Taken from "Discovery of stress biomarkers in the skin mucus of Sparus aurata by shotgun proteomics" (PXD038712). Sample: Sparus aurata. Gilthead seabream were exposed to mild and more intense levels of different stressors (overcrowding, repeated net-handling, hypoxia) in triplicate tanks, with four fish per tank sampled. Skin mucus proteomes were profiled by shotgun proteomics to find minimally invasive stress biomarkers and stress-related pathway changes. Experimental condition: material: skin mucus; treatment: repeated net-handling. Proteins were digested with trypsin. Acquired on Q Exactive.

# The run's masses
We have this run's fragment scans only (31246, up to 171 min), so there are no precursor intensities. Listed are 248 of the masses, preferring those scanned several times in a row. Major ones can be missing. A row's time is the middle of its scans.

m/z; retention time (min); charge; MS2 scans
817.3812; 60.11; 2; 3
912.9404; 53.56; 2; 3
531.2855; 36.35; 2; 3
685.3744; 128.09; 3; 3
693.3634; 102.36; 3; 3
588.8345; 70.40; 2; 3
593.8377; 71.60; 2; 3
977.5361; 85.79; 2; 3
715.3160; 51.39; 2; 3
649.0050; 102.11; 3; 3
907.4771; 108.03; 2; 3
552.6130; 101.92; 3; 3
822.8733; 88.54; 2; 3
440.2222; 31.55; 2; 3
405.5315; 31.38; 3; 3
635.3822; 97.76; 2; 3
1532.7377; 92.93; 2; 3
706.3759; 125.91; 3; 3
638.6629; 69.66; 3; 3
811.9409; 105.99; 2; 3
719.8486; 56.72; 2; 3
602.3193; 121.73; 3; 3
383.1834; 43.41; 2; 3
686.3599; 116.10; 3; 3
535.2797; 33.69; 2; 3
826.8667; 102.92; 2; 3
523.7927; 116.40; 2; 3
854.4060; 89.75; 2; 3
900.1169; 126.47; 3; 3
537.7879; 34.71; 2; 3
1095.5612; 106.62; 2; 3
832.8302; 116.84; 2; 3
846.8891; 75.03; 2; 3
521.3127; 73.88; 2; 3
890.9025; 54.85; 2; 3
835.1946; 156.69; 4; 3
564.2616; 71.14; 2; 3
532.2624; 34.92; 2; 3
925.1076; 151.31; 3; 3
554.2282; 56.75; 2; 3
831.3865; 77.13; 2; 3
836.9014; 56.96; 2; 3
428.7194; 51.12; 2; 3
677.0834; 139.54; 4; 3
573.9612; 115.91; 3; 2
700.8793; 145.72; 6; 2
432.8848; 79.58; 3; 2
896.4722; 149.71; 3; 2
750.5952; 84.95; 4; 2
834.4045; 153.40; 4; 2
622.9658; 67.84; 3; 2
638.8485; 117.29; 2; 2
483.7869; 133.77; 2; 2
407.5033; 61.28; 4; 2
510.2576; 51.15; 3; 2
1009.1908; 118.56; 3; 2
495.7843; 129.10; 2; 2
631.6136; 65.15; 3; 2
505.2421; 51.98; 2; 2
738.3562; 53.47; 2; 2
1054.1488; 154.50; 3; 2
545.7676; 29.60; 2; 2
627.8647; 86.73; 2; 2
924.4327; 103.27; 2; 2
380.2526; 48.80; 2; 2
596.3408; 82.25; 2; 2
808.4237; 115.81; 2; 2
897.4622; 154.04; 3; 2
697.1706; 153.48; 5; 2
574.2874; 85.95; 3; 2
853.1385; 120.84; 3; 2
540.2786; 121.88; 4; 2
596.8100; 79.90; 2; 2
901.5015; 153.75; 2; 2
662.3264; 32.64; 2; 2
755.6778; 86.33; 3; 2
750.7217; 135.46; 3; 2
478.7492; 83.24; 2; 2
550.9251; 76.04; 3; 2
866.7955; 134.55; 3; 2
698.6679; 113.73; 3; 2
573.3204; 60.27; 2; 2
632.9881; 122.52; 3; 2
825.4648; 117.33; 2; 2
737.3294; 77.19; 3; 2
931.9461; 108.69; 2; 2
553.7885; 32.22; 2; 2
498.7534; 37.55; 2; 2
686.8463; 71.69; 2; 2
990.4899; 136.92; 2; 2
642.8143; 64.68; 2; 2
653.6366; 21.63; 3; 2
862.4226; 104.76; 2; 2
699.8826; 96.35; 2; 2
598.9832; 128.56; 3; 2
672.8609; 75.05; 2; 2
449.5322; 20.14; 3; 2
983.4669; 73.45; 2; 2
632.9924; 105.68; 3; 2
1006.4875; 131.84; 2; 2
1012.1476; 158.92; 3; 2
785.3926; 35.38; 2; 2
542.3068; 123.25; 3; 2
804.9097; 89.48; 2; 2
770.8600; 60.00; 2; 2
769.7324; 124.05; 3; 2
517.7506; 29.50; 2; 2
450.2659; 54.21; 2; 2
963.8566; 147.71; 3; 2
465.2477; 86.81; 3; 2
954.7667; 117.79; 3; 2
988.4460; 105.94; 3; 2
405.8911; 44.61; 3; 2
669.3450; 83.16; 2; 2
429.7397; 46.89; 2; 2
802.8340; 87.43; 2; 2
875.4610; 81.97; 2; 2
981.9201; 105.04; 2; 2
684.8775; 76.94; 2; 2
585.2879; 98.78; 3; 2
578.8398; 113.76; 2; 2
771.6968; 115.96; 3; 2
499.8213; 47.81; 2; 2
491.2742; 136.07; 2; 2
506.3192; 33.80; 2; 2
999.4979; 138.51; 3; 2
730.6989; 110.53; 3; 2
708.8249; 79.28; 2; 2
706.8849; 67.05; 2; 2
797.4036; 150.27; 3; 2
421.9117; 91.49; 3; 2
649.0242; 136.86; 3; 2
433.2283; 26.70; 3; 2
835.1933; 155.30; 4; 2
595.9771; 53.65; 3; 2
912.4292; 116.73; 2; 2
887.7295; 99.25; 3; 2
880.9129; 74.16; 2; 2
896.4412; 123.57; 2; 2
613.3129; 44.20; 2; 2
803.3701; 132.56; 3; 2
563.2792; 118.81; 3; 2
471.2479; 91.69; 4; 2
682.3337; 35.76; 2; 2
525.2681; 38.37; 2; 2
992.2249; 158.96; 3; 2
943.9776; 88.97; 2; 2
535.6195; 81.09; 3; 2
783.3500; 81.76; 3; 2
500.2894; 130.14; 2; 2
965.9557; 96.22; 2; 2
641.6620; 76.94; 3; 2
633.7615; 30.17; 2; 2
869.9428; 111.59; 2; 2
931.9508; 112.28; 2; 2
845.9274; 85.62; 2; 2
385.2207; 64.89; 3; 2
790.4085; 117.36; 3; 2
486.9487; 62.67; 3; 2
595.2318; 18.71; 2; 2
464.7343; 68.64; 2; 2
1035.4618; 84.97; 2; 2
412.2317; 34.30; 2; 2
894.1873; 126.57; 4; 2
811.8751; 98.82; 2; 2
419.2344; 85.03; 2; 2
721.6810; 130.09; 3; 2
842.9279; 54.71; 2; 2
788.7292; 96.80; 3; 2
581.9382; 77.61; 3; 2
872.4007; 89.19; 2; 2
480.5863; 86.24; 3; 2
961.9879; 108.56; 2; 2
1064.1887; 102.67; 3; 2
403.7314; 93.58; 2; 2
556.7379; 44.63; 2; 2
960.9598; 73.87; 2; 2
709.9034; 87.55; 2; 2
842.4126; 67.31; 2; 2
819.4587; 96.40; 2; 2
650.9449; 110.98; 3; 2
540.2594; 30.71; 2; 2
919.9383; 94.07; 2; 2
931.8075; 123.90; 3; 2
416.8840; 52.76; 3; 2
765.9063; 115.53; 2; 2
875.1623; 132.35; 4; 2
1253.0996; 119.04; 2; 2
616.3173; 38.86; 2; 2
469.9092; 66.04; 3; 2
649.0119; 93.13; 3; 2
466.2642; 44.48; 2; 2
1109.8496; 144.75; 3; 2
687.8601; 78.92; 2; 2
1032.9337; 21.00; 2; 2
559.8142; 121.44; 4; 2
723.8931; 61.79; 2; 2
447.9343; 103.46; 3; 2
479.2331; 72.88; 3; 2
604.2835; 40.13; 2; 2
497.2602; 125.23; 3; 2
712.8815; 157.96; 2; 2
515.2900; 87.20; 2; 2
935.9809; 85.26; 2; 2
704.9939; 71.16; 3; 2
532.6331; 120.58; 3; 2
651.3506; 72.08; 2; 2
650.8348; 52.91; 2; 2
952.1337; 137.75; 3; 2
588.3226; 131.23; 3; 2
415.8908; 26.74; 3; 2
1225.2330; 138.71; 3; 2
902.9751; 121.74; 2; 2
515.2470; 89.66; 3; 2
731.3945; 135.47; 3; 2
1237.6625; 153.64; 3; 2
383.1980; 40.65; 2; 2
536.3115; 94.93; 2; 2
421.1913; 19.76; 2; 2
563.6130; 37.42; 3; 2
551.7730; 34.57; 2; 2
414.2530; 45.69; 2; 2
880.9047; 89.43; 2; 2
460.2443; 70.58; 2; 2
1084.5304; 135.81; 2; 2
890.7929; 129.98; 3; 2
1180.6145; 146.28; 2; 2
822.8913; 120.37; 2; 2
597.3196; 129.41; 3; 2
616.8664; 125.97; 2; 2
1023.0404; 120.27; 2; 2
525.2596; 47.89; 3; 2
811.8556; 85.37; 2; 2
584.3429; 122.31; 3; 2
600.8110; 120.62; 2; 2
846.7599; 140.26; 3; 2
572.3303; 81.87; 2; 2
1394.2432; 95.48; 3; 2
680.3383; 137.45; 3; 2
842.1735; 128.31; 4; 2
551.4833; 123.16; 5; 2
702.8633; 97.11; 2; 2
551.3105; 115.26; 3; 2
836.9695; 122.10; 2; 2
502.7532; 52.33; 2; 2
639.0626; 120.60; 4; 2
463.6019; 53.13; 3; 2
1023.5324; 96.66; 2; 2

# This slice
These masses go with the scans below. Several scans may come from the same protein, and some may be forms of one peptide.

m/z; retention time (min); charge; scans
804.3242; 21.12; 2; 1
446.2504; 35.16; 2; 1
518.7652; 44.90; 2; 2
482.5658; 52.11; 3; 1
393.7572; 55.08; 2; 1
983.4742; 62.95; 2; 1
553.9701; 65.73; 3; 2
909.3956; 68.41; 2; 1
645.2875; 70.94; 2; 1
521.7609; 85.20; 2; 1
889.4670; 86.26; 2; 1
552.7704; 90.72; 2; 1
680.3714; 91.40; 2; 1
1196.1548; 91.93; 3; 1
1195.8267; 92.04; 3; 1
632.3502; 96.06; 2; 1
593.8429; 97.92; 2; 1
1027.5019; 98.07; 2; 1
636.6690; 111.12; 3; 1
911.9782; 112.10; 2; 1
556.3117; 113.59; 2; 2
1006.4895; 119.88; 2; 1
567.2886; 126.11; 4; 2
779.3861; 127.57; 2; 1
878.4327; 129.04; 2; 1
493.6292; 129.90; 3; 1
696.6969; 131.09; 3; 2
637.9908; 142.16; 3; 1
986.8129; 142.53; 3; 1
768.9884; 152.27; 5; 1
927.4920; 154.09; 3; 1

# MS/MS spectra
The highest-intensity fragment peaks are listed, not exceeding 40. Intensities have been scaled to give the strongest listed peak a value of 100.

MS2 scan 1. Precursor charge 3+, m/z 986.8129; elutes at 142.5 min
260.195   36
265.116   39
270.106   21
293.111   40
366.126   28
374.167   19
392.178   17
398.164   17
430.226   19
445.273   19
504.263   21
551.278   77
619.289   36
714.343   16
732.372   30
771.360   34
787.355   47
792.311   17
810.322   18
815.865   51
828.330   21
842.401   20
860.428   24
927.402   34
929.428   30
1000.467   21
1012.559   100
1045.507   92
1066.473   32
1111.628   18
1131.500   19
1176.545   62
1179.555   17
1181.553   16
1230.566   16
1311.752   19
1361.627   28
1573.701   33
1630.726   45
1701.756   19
Candidates, best first:
#1 LASSAPVWQQDSSAVTVVMASAGYPGSYK as its M+1 isotope [tentative]
#2 LASSAPVWQ(deam)QDSSAVTVVMASAGYPGSYK [speculative]
#3 LASSAPVWQQ(deam)DSSAVTVVMASAGYPGSYK [speculative]
Fragment assignments for the leading candidate: 551.278 -> y5, 714.343 -> y6, 771.360 -> y7, 842.401 -> y8, 929.428 -> y9, 1000.467 -> y10, 1131.500 -> y11, 1230.566 -> y12, 430.226 -> b5

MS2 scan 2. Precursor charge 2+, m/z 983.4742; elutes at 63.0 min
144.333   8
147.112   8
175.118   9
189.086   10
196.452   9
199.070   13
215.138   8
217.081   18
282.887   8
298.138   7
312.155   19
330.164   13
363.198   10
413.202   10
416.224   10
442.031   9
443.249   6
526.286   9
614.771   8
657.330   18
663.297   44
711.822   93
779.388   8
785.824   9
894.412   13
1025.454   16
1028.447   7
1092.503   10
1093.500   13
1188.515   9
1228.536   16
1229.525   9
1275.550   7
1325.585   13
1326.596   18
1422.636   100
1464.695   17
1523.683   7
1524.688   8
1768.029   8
Candidates, best first:
#1 ESILTPPPAENC(cam)PPSGSGR [good]
Fragment assignments: 175.118 -> y1, 657.330 -> y7, 1228.536 -> y12, 614.771 -> y12++, 1325.585 -> y13, 663.297 -> y13++, 1422.636 -> y14, 711.822 -> y14++, 1523.683 -> y15, 217.081 -> b2, 330.164 -> b3, 443.249 -> b4, 199.070 -> b2-H2O, 312.155 -> b3-H2O, 526.286 -> b5-H2O, 189.086 -> a2, 215.138 -> int LT, 298.138 -> int PAE, 1326.596 -> y13 isotope, 1524.688 -> y15 isotope

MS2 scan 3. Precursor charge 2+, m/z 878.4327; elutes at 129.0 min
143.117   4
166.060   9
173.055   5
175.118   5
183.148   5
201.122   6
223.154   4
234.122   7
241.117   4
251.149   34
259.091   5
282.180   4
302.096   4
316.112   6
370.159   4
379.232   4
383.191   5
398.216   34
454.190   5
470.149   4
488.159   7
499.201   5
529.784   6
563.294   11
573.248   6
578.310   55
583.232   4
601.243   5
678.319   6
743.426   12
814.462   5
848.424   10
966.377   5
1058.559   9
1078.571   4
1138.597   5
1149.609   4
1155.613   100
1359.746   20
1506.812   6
Candidates, best first:
#1 GDEEGIPPIAVDMSGLR [firm]
Fragment assignments: 175.118 -> y1, 563.294 -> y5, 678.319 -> y6, 848.424 -> y8, 1058.559 -> y10, 529.784 -> y10++, 1155.613 -> y11, 578.310 -> y11++, 173.055 -> b2, 302.096 -> b3, 488.159 -> b5, 601.243 -> b6, 470.149 -> b5-H2O, 583.232 -> b6-H2O, 573.248 -> a6, 259.091 -> int EE, 282.180 -> int PIA, 316.112 -> int EEG, 379.232 -> int PPIA
Another precursor seems to contribute: IHFPLATYAPVISAEK, charge 2, m/z 878.99; its peaks: 251.149 -> b2, 398.216 -> b3, 743.426 -> y7, 814.462 -> y8, 1078.571 -> y10, 1149.609 -> y11, 1359.746 -> y13, 1506.812 -> y14

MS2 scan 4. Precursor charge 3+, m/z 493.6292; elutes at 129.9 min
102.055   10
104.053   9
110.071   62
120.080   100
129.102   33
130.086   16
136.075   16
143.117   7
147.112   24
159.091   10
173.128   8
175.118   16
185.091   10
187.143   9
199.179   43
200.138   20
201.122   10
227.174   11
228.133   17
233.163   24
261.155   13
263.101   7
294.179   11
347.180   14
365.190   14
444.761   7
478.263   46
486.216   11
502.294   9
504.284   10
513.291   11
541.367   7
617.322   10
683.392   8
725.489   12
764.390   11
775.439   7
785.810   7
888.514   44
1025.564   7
Candidates, best first:
#1 LLNIHPSLLPSFK [firm]
Fragment assignments: 147.112 -> y1, 294.179 -> y2, 478.263 -> y4, 1025.564 -> y9, 513.291 -> y9++, 683.392 -> y12++, 227.174 -> b2, 775.439 -> b7, 888.514 -> b8, 444.761 -> b8++, 129.102 -> y1-H2O, 130.086 -> y1-NH3, 504.284 -> y9-H2O++, 199.179 -> a2, 173.128 -> int SL-CO, 185.091 -> int PS, 200.138 -> int LN-CO, 201.122 -> int SL, 228.133 -> int LN, 365.190 -> int NIH, 110.071 -> imm(H), 120.080 -> imm(F)

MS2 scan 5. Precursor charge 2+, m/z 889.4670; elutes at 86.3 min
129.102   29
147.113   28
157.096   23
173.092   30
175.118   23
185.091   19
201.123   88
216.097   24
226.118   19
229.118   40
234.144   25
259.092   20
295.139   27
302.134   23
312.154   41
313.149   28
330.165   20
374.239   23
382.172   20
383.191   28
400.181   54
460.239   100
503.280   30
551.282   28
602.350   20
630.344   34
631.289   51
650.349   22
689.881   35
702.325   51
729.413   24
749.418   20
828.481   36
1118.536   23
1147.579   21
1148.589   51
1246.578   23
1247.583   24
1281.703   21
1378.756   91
Candidates, best first:
#1 SPQSPGPEAVVVGLPESK [firm]
Fragment assignments: 147.113 -> y1, 234.144 -> y2, 460.239 -> y4, 630.344 -> y6, 729.413 -> y7, 828.481 -> y8, 1281.703 -> y13, 1378.756 -> y14, 689.881 -> y14++, 185.091 -> b2, 313.149 -> b3, 400.181 -> b4, 1148.589 -> b12, 129.102 -> y1-H2O, 295.139 -> b3-H2O, 382.172 -> b4-H2O, 157.096 -> a2, 216.097 -> int QS, 226.118 -> int PQ, 551.282 -> int PGPEAV
Another precursor seems to contribute: DITAEEEQEEVENLK, charge 2, m/z 888.41; its peaks: 229.118 -> b2, 330.165 -> b3, 374.239 -> y3, 503.280 -> y4, 602.350 -> y5, 1246.578 -> y10

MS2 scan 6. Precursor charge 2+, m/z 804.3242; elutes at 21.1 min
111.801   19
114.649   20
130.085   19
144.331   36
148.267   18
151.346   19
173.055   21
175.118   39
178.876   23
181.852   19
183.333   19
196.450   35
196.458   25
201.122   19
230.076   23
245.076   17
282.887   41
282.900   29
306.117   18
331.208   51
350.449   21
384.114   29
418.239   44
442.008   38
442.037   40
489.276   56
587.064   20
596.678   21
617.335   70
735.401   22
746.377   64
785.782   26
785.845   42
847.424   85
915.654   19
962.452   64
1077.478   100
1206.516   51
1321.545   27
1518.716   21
Candidates, best first:
#1 GGDGDEDDTEQASGVR [firm]
Fragment assignments: 175.118 -> y1, 331.208 -> y3, 418.239 -> y4, 489.276 -> y5, 617.335 -> y6, 746.377 -> y7, 847.424 -> y8, 962.452 -> y9, 1077.478 -> y10, 1206.516 -> y11, 1321.545 -> y12, 230.076 -> b3, 384.114 -> b5-H2O, 173.055 -> int GD, 245.076 -> int DE

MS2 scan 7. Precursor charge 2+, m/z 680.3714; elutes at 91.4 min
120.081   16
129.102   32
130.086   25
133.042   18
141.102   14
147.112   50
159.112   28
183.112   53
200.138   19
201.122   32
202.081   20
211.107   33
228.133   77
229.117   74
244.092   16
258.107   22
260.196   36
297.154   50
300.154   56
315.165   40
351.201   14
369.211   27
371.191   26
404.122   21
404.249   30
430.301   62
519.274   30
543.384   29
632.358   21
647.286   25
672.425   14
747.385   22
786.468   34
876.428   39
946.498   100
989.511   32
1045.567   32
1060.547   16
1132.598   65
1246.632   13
Candidates, best first:
#1 LNSVC(cam)NEIGLLK [firm]
Fragment assignments: 147.112 -> y1, 260.196 -> y2, 430.301 -> y4, 543.384 -> y5, 672.425 -> y6, 786.468 -> y7, 946.498 -> y8, 1045.567 -> y9, 1132.598 -> y10, 1246.632 -> y11, 228.133 -> b2, 315.165 -> b3, 129.102 -> y1-H2O, 130.086 -> y1-NH3, 211.107 -> b2-NH3, 297.154 -> b3-H2O, 200.138 -> a2, 202.081 -> int NS, 244.092 -> int NE, 300.154 -> int EIG, 404.122 -> int C(cam)NE, 133.042 -> imm(C(cam))

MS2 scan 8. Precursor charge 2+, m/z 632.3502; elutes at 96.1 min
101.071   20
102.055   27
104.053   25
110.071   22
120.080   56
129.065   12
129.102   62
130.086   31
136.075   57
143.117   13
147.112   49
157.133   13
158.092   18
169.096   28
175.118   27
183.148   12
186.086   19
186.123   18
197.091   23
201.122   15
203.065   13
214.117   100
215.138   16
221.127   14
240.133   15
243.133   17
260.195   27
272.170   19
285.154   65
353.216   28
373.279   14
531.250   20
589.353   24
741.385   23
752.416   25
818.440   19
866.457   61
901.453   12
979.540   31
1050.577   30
Candidates, best first:
#1 VNALNYSEILK [firm]
Fragment assignments: 147.112 -> y1, 260.195 -> y2, 373.279 -> y3, 589.353 -> y5, 752.416 -> y6, 866.457 -> y7, 979.540 -> y8, 1050.577 -> y9, 214.117 -> b2, 285.154 -> b3, 129.102 -> y1-H2O, 130.086 -> y1-NH3, 197.091 -> b2-NH3, 186.123 -> a2, 158.092 -> int NA-CO, 186.086 -> int NA, 215.138 -> int EI-CO, 243.133 -> int EI, 102.055 -> imm(E), 136.075 -> imm(Y)

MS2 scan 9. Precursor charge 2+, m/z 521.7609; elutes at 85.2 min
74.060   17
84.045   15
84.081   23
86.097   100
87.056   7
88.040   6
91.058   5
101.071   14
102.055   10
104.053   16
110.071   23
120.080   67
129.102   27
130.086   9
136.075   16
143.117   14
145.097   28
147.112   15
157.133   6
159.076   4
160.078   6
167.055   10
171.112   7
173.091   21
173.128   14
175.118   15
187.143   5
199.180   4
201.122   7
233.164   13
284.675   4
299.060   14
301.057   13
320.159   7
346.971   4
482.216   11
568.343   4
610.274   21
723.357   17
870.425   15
Candidates, best first:
#1 TAFLQFC(cam)R [firm]
Fragment assignments: 175.118 -> y1, 482.216 -> y3, 610.274 -> y4, 723.357 -> y5, 870.425 -> y6, 173.091 -> b2, 320.159 -> b3, 74.060 -> a1, 145.097 -> a2, 84.045 -> imm(Q-NH3), 86.097 -> imm(L/I), 101.071 -> imm(Q), 120.080 -> imm(F)

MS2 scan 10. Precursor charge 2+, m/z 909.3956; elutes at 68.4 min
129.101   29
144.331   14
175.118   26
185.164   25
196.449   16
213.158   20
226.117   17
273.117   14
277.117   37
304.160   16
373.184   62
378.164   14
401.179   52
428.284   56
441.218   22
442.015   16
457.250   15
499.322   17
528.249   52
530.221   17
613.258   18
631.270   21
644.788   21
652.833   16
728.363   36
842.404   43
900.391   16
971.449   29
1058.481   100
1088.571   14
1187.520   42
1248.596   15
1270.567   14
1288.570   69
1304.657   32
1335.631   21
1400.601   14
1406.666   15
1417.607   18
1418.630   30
Candidates, best first:
#1 (pyro)-QAAFETESENSLSHER [good]
Fragment assignments: 175.118 -> y1, 304.160 -> y2, 441.218 -> y3, 528.249 -> y4, 728.363 -> y6, 842.404 -> y7, 971.449 -> y8, 1058.481 -> y9, 1187.520 -> y10, 1288.570 -> y11, 644.788 -> y11++, 1417.607 -> y12, 401.179 -> b4, 530.221 -> b5, 631.270 -> b6, 1270.567 -> y11-H2O, 613.258 -> b6-H2O, 226.117 -> a3, 373.184 -> a4, 900.391 -> precursor-H2O++, 277.117 -> int FE, 378.164 -> int FET

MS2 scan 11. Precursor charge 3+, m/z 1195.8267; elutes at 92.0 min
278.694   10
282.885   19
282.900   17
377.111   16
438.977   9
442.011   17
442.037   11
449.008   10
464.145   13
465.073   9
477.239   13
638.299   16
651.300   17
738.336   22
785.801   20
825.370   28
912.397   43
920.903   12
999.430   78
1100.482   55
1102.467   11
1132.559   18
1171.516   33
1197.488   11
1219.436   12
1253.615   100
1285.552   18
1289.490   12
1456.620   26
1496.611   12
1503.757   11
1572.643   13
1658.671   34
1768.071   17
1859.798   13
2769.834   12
Candidates, best first:
#1 TC(cam)DSPDDSSLDFTSGAASLSDGNNATSSSSSSSQSR [good]
Fragment assignments: 477.239 -> y4, 651.300 -> y6, 738.336 -> y7, 825.370 -> y8, 912.397 -> y9, 999.430 -> y10, 1100.482 -> y11, 1171.516 -> y12, 1285.552 -> y13, 1456.620 -> y15, 1658.671 -> y17, 377.111 -> b3, 464.145 -> b4, 920.903 -> y19-H2O++

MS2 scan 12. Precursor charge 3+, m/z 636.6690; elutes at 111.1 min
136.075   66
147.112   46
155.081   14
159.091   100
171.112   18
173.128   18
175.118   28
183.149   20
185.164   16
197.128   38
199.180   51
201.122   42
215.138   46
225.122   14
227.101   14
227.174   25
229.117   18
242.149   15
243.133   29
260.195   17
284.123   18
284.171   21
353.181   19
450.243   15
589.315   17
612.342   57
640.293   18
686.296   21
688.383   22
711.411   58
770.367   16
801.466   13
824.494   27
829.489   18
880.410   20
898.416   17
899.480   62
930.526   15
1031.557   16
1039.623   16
Candidates, best first:
#1 QLQAQEEAWIVGSLAHK [good]
Fragment assignments: 147.112 -> y1, 284.171 -> y2, 612.342 -> y6, 711.411 -> y7, 824.494 -> y8, 242.149 -> b2, 898.416 -> b8, 225.122 -> b2-NH3, 353.181 -> b3-NH3, 880.410 -> b8-H2O, 159.091 -> imm(W)

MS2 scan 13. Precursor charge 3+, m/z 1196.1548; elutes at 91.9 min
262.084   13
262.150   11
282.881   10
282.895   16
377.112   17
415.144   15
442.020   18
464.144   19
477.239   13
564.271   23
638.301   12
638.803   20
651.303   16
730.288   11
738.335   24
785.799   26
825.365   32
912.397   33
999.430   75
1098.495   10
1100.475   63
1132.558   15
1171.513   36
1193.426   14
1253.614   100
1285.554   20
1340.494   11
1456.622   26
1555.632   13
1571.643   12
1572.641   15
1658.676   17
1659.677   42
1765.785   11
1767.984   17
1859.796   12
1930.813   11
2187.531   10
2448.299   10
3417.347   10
Candidates, best first:
#1 TC(cam)DSPDDSSLDFTSGAASLSDGNNATSSSSSSSQSR as its M+1 isotope [speculative]
#2 TC(cam)DSPDDSSLDFTSGAASLSDGN(deam)NATSSSSSSSQSR [speculative]
Fragment assignments for the leading candidate: 262.150 -> y2, 477.239 -> y4, 564.271 -> y5, 651.303 -> y6, 738.335 -> y7, 825.365 -> y8, 912.397 -> y9, 999.430 -> y10, 1100.475 -> y11, 1171.513 -> y12, 1285.554 -> y13, 1456.622 -> y15, 1571.643 -> y16, 1658.676 -> y17, 262.084 -> b2, 377.112 -> b3, 464.144 -> b4, 1193.426 -> b11, 1340.494 -> b12, 415.144 -> int DSPD, 1572.641 -> y16 isotope, 1659.677 -> y17 isotope

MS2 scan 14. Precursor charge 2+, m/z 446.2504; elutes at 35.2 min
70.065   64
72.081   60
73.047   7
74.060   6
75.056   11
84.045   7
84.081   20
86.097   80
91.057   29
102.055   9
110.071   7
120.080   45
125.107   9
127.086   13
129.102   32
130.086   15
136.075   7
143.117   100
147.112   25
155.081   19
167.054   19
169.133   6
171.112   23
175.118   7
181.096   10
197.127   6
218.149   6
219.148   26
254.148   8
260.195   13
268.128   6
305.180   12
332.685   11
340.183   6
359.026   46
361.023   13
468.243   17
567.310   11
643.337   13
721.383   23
Candidates, best first:
#1 GIGPVYSAK [firm]
Fragment assignments: 147.112 -> y1, 218.149 -> y2, 305.180 -> y3, 468.243 -> y4, 567.310 -> y5, 332.685 -> y6++, 721.383 -> y7, 171.112 -> b2, 129.102 -> y1-H2O, 130.086 -> y1-NH3, 143.117 -> a2, 127.086 -> int GP-CO, 155.081 -> int GP, 169.133 -> int PV-CO, 197.127 -> int PV, 254.148 -> int GPV, 70.065 -> imm(P), 72.081 -> imm(V), 84.081 -> imm(K-NH3), 86.097 -> imm(L/I), 136.075 -> imm(Y)

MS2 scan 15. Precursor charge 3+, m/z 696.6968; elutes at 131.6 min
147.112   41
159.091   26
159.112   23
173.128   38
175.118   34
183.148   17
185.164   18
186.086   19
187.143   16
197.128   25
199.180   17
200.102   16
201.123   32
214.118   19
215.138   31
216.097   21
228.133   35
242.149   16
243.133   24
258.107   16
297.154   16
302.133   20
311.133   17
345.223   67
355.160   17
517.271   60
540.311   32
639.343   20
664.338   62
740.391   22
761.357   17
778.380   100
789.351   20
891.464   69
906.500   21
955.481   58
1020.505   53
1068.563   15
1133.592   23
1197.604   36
Candidates, best first: no peptide assigned

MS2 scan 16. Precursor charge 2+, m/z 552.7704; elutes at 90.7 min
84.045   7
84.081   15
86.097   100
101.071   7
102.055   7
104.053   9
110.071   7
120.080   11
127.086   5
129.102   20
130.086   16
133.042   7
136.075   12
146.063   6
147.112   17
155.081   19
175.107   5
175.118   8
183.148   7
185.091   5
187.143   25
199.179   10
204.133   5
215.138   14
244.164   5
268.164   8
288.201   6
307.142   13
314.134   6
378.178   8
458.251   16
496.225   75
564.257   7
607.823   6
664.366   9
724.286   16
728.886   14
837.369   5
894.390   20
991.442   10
Candidates, best first:
#1 IPGIC(cam)WAC(cam)K [firm]
Fragment assignments: 147.112 -> y1, 307.142 -> y2, 378.178 -> y3, 564.257 -> y4, 724.286 -> y5, 837.369 -> y6, 894.390 -> y7, 991.442 -> y8, 496.225 -> y8++, 268.164 -> b3, 129.102 -> y1-H2O, 130.086 -> y1-NH3, 183.148 -> a2, 127.086 -> int PG-CO, 155.081 -> int PG, 84.081 -> imm(K-NH3), 86.097 -> imm(L/I), 133.042 -> imm(C(cam))

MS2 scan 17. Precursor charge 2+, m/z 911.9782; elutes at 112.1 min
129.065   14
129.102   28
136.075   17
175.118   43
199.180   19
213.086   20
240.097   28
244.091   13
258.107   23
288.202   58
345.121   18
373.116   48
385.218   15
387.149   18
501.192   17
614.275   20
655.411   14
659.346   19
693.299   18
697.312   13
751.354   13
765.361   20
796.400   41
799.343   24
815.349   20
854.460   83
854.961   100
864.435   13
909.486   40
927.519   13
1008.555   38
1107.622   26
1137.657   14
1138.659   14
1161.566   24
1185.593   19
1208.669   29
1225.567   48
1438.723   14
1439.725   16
Candidates, best first:
#1 DIRPGVPFEPTYIYR [good]
Fragment assignments: 175.118 -> y1, 1185.593 -> y9, 1438.723 -> y12, 854.460 -> y14++, 385.218 -> b3, 136.075 -> imm(Y), 854.961 -> y14++ isotope, 1439.725 -> y12 isotope

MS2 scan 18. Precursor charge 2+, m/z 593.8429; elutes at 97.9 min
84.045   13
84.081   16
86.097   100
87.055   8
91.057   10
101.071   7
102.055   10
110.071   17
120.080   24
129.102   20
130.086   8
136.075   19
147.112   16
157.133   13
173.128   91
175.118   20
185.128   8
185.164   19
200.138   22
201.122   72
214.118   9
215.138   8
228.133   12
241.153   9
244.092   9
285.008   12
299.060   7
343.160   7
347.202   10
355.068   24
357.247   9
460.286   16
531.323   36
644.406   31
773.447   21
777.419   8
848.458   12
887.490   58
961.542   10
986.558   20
Candidates, best first:
#1 SLVNELALTAR [firm]
Fragment assignments: 175.118 -> y1, 347.202 -> y3, 460.286 -> y4, 531.323 -> y5, 644.406 -> y6, 773.447 -> y7, 887.490 -> y8, 986.558 -> y9, 201.122 -> b2, 173.128 -> a2, 157.133 -> int LA-CO, 185.128 -> int LA, 214.118 -> int VN, 215.138 -> int LT, 244.092 -> int NE, 343.160 -> int VNE, 84.045 -> imm(E-H2O), 86.097 -> imm(L/I), 87.055 -> imm(N), 102.055 -> imm(E)

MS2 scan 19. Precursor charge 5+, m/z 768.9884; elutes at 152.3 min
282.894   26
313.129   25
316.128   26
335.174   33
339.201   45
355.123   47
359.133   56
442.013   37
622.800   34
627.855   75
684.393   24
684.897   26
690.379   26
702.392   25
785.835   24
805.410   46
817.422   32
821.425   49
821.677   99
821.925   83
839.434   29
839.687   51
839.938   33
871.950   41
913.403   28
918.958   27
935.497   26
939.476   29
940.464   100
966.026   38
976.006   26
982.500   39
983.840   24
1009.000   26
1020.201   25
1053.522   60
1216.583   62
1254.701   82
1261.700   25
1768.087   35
Candidates, best first:
#1 DGWEAPQIKPFQNLSLHPASSALHYSIELFEGMK [tentative]
Fragment assignments: 335.174 -> y3, 1053.522 -> y9, 1216.583 -> y10, 940.464 -> y17++, 1009.000 -> y18++, 939.476 -> y25+++, 359.133 -> b3, 339.201 -> int PQI

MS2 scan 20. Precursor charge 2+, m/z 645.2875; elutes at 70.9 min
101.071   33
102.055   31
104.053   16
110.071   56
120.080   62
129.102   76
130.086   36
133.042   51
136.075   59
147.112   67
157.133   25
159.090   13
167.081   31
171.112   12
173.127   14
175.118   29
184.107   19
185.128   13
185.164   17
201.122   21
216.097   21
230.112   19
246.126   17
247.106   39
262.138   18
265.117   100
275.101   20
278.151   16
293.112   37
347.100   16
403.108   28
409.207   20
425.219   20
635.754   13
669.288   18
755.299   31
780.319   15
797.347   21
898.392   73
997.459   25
Candidates, best first:
#1 EYVTQEDFMK [firm]
Fragment assignments: 147.112 -> y1, 278.151 -> y2, 425.219 -> y3, 669.288 -> y5, 797.347 -> y6, 898.392 -> y7, 997.459 -> y8, 293.112 -> b2, 129.102 -> y1-H2O, 130.086 -> y1-NH3, 780.319 -> y6-NH3, 275.101 -> b2-H2O, 102.055 -> a1, 265.117 -> a2, 173.127 -> int VT-CO, 201.122 -> int VT, 230.112 -> int TQ, 101.071 -> imm(Q), 104.053 -> imm(M), 120.080 -> imm(F), 136.075 -> imm(Y)

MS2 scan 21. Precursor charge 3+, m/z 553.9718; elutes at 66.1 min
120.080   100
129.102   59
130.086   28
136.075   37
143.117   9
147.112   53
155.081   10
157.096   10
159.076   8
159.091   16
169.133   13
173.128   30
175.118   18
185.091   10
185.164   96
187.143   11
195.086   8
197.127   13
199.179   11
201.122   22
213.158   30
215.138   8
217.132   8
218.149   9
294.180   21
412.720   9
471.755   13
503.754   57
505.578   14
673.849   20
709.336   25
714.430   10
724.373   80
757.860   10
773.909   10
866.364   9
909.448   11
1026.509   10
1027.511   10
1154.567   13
Candidates, best first:
#1 LVTGANRPVQMAQFK [good]
Fragment assignments: 147.112 -> y1, 294.180 -> y2, 673.849 -> y12++, 724.373 -> y13++, 773.909 -> y14++, 213.158 -> b2, 129.102 -> y1-H2O, 130.086 -> y1-NH3, 185.164 -> a2, 159.076 -> int TG, 169.133 -> int PV-CO, 173.128 -> int VT-CO, 197.127 -> int PV, 201.122 -> int VT, 120.080 -> imm(F)

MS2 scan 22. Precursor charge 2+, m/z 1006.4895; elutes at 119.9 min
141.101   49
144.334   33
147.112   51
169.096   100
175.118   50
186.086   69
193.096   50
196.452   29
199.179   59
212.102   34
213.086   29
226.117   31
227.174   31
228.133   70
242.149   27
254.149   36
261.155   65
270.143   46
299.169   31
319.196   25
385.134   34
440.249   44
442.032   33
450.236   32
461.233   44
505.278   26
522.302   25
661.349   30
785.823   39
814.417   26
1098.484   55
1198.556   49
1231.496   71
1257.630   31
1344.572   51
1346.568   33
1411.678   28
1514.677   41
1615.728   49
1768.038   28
Candidates, best first: no reliable match

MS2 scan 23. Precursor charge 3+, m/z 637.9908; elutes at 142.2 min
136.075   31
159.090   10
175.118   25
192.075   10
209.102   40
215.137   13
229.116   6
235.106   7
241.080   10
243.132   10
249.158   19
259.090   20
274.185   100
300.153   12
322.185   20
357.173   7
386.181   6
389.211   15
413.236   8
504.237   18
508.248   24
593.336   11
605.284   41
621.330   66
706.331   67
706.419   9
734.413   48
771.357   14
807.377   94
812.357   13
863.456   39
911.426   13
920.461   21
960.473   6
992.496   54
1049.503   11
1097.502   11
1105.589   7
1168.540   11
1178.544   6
Candidates, best first:
#1 AHLGELIEELTTTDDVR [firm]
Fragment assignments: 175.118 -> y1, 274.185 -> y2, 389.211 -> y3, 504.237 -> y4, 605.284 -> y5, 706.331 -> y6, 807.377 -> y7, 920.461 -> y8, 1049.503 -> y9, 1178.544 -> y10, 209.102 -> b2, 322.185 -> b3, 508.248 -> b5, 621.330 -> b6, 734.413 -> b7, 863.456 -> b8, 992.496 -> b9, 1105.589 -> b10, 593.336 -> a6, 706.419 -> a7, 215.137 -> int LT, 241.080 -> int EE-H2O, 243.132 -> int EL, 259.090 -> int EE, 300.153 -> int LGE, 413.236 -> int LGEL

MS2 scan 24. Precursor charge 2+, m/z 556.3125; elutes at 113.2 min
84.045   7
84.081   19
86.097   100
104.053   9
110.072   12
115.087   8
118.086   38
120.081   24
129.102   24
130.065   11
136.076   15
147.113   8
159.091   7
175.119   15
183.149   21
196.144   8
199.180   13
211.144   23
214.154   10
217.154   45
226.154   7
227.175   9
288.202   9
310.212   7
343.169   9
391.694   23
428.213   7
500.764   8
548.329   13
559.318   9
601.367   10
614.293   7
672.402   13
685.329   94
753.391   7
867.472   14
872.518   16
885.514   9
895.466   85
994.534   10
Candidates, best first:
#1 KPSDWAPLVV [firm]
Fragment assignments: 118.086 -> y1, 217.154 -> y2, 226.154 -> b2, 428.213 -> b4, 614.293 -> b5, 685.329 -> b6, 343.169 -> b6++, 391.694 -> b7++, 895.466 -> b8, 994.534 -> b9, 867.472 -> a8, 183.149 -> int PL-CO, 211.144 -> int PL, 310.212 -> int PLV, 84.081 -> imm(K-NH3), 86.097 -> imm(L/I), 159.091 -> imm(W)

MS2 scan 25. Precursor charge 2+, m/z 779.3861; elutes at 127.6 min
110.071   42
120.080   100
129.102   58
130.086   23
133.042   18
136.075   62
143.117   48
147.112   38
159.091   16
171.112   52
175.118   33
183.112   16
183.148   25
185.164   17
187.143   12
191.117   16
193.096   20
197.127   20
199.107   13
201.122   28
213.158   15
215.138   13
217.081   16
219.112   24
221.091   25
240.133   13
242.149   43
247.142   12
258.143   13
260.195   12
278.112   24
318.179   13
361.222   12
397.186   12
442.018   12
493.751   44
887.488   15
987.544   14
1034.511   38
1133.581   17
Candidates, best first:
#1 GYGFVDFDSPAAALK [good]
Fragment assignments: 147.112 -> y1, 260.195 -> y2, 1034.511 -> y10, 1133.581 -> y11, 221.091 -> b2, 278.112 -> b3, 129.102 -> y1-H2O, 130.086 -> y1-NH3, 193.096 -> a2, 240.133 -> int PAA, 120.080 -> imm(F), 136.075 -> imm(Y)

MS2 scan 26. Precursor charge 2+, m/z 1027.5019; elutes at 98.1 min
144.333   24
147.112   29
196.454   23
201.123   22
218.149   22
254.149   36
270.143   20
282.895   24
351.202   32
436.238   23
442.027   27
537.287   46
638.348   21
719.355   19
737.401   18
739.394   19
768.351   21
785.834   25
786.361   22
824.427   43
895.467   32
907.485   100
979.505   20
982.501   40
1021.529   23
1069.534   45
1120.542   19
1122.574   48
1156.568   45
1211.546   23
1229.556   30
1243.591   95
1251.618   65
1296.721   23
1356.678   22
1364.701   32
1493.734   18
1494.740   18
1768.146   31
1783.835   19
Candidates, best first:
#1 GTLSDSEIETNPATSTVFGK [firm]
Fragment assignments: 147.112 -> y1, 351.202 -> y3, 638.348 -> y6, 739.394 -> y7, 907.485 -> y9, 1021.529 -> y10, 1122.574 -> y11, 1251.618 -> y12, 1364.701 -> y13, 1493.734 -> y14, 254.149 -> b3-H2O, 270.143 -> int PAT, 1494.740 -> y14 isotope

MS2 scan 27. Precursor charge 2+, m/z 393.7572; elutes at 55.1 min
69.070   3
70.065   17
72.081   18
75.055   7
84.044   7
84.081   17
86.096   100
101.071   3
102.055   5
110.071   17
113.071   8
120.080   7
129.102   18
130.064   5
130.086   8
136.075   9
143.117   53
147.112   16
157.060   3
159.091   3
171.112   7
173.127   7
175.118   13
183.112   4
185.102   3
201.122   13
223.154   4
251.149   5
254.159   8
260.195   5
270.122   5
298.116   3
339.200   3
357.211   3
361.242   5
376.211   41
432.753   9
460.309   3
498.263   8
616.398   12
Candidates, best first:
#1 GIGVVTLK [firm]
Fragment assignments: 147.112 -> y1, 260.195 -> y2, 361.242 -> y3, 460.309 -> y4, 616.398 -> y6, 171.112 -> b2, 129.102 -> y1-H2O, 130.086 -> y1-NH3, 143.117 -> a2, 173.127 -> int VT-CO, 183.112 -> int VT-H2O, 201.122 -> int VT, 357.211 -> int GVVT, 72.081 -> imm(V), 84.081 -> imm(K-NH3), 86.096 -> imm(L/I)

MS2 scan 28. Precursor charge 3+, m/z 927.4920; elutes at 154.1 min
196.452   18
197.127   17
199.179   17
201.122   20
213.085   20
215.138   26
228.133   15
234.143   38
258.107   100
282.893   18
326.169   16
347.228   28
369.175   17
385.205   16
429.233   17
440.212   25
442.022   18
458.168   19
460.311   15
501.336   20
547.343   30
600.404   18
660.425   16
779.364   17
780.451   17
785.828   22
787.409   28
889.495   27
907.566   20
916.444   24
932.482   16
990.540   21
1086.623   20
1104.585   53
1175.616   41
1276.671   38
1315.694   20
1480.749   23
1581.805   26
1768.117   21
Candidates, best first:
#1 DAAMSLLDVGLLTGFTANTNDLSLLSK [good]
Fragment assignments: 234.143 -> y2, 347.228 -> y3, 460.311 -> y4, 547.343 -> y5, 660.425 -> y6, 889.495 -> y8, 990.540 -> y9, 1104.585 -> y10, 1175.616 -> y11, 1276.671 -> y12, 1480.749 -> y14, 1581.805 -> y15, 258.107 -> b3, 916.444 -> b9, 458.168 -> b5-H2O, 197.127 -> int LT-H2O, 201.122 -> int SL, 215.138 -> int LT, 385.205 -> int LDVG, 429.233 -> int SLLD

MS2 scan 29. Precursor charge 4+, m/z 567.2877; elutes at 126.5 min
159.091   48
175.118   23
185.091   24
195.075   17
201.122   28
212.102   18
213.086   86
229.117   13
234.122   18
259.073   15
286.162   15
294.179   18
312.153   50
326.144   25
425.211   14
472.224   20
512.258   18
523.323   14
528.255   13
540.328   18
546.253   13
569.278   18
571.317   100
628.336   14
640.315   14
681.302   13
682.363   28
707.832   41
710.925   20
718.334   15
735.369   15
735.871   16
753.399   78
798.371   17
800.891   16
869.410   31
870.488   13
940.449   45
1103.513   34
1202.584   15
Candidates, best first:
#1 GFGHIGIAVPDVYAAC(cam)DTFKK [firm]
Fragment assignments: 523.323 -> y4, 798.371 -> y6, 869.410 -> y7, 940.449 -> y8, 1103.513 -> y9, 1202.584 -> y10, 707.832 -> y12++, 472.224 -> y12+++, 512.258 -> b5, 569.278 -> b6, 682.363 -> b7, 753.399 -> b8, 234.122 -> a3, 312.153 -> int VPD, 546.253 -> int PDVYA

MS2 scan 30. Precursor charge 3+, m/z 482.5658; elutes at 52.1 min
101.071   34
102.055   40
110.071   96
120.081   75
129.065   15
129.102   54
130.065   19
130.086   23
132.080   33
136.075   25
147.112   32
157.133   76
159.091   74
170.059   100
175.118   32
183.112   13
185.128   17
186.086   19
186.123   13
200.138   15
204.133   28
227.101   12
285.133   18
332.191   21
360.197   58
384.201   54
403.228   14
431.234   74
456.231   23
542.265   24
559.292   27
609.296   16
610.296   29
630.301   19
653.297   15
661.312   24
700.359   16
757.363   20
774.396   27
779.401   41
Candidates, best first:
#1 WANYHLEEAGAGK [firm]
Fragment assignments: 147.112 -> y1, 204.133 -> y2, 332.191 -> y4, 403.228 -> y5, 661.312 -> y7, 774.396 -> y8, 456.231 -> y9++, 630.301 -> y12++, 129.102 -> y1-H2O, 130.086 -> y1-NH3, 186.123 -> y2-H2O, 757.363 -> y8-NH3, 186.086 -> int GAG, 102.055 -> imm(E), 110.071 -> imm(H), 136.075 -> imm(Y), 159.091 -> imm(W)

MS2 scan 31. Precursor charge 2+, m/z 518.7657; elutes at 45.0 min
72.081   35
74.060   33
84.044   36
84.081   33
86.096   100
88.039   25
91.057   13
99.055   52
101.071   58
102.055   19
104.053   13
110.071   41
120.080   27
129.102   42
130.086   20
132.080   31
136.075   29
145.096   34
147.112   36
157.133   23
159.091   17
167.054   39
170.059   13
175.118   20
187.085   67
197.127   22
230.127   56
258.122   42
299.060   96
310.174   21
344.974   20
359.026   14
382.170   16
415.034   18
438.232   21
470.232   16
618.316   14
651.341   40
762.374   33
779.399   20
Candidates, best first:
#1 AWQGGVGAYK [firm]
Fragment assignments: 147.112 -> y1, 310.174 -> y2, 438.232 -> y4, 651.341 -> y7, 779.399 -> y8, 258.122 -> b2, 129.102 -> y1-H2O, 130.086 -> y1-NH3, 762.374 -> y8-NH3, 230.127 -> a2, 72.081 -> imm(V), 84.044 -> imm(Q-NH3), 84.081 -> imm(K-NH3), 101.071 -> imm(Q), 136.075 -> imm(Y), 159.091 -> imm(W)

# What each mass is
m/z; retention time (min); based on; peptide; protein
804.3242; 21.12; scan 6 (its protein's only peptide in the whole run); GGDGDEDDTEQASGVR; DDX47 (rests on one peptide)
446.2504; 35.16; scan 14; GIGPVYSAK; ADSS2
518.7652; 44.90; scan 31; AWQGGVGAYK; BCAT2
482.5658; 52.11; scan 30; WANYHLEEAGAGK; LCP1
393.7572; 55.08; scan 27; GIGVVTLK; Complement C3-like (A0A671YQN5)
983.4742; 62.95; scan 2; ESILTPPPAENC(cam)PPSGSGR; ptgdsa
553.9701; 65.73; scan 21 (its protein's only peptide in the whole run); LVTGANRPVQMAQFK; MICU2 (rests on one peptide)
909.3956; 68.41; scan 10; (pyro)-QAAFETESENSLSHER; ELMO3
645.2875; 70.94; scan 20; EYVTQEDFMK; PSMC6
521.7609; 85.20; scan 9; TAFLQFC(cam)R; NUP133
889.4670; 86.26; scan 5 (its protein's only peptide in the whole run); SPQSPGPEAVVVGLPESK; slc2a3b (rests on one peptide)
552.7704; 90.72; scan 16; IPGIC(cam)WAC(cam)K; NK-lysin (A0A671U0E6)
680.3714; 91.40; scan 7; LNSVC(cam)NEIGLLK; NK-lysin (A0A671U0E6)
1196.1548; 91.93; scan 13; TC(cam)DSPDDSSLDFTSGAASLSDGNNATSSSSSSSQSR as its M+1 isotope (only a guess); USP10, if the peptide is right
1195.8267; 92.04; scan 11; TC(cam)DSPDDSSLDFTSGAASLSDGNNATSSSSSSSQSR; USP10
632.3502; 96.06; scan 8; VNALNYSEILK; ELMO3
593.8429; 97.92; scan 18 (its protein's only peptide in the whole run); SLVNELALTAR; ECH1 (rests on one peptide)
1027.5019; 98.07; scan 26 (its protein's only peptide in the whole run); GTLSDSEIETNPATSTVFGK; MADD (rests on one peptide)
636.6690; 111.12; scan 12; QLQAQEEAWIVGSLAHK; GART
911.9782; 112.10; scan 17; DIRPGVPFEPTYIYR; USP10
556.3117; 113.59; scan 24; KPSDWAPLVV; BCAT2
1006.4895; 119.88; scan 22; no label; -
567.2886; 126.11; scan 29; GFGHIGIAVPDVYAAC(cam)DTFKK; GLO1
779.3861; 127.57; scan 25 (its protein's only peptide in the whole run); GYGFVDFDSPAAALK; RBMS1 (rests on one peptide)
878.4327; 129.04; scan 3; GDEEGIPPIAVDMSGLR; LCP1
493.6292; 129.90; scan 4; LLNIHPSLLPSFK; GART
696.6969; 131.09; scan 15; no label; -
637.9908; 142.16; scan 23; AHLGELIEELTTTDDVR; NK-lysin (A0A671U0E6)
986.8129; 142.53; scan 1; LASSAPVWQQDSSAVTVVMASAGYPGSYK as its M+1 isotope (uncertain); GART
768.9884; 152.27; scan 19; DGWEAPQIKPFQNLSLHPASSALHYSIELFEGMK (uncertain); BCAT2, if the peptide is right
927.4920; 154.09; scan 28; DAAMSLLDVGLLTGFTANTNDLSLLSK; a variant or close relative of Complement C3-like (A0A671YQN5)

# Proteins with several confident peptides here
- Scans 1, 4 and 12: 3 peptides of Trifunctional purine biosynthetic protein adenosine-3 (GART, A0A671XRT1). These scans cover residues 320-348, 751-767 and 910-922 of its 1010 residues.
- Scans 3 and 30: 2 peptides of Lymphocyte cytosolic protein 1 (L-plastin) (LCP1, A0A671TQQ4). These scans cover residues 267-279 and 304-320 of its 508 residues.
- Scans 7, 16 and 23: 3 peptides of NK-lysin (LOC115597422, A0A671U0E6). These scans cover residues 46-54, 77-88 and 97-113 of its 147 residues.
- Scans 8 and 10: 2 peptides of Engulfment and cell motility 3 (ELMO3, A0A671UVL0). These scans cover residues 317-332 and 491-501 of its 715 residues.
- Scans 11 and 17: 2 peptides of Ubiquitin carboxyl-terminal hydrolase (USP10, A0A671XR58). These scans cover residues 245-280 and 562-576 of its 869 residues. Scan 13 may belong here too.
- Scans 24 and 31: 2 peptides of Branched-chain-amino-acid aminotransferase (BCAT2, A0A671XCP9). These scans cover residues 217-226 and 381-390 of its 390 residues. Scan 19 may belong here too.
- Scans 27 and 28: 2 peptides of Complement C3-like (LOC115582874, A0A671YQN5) or of its close relatives.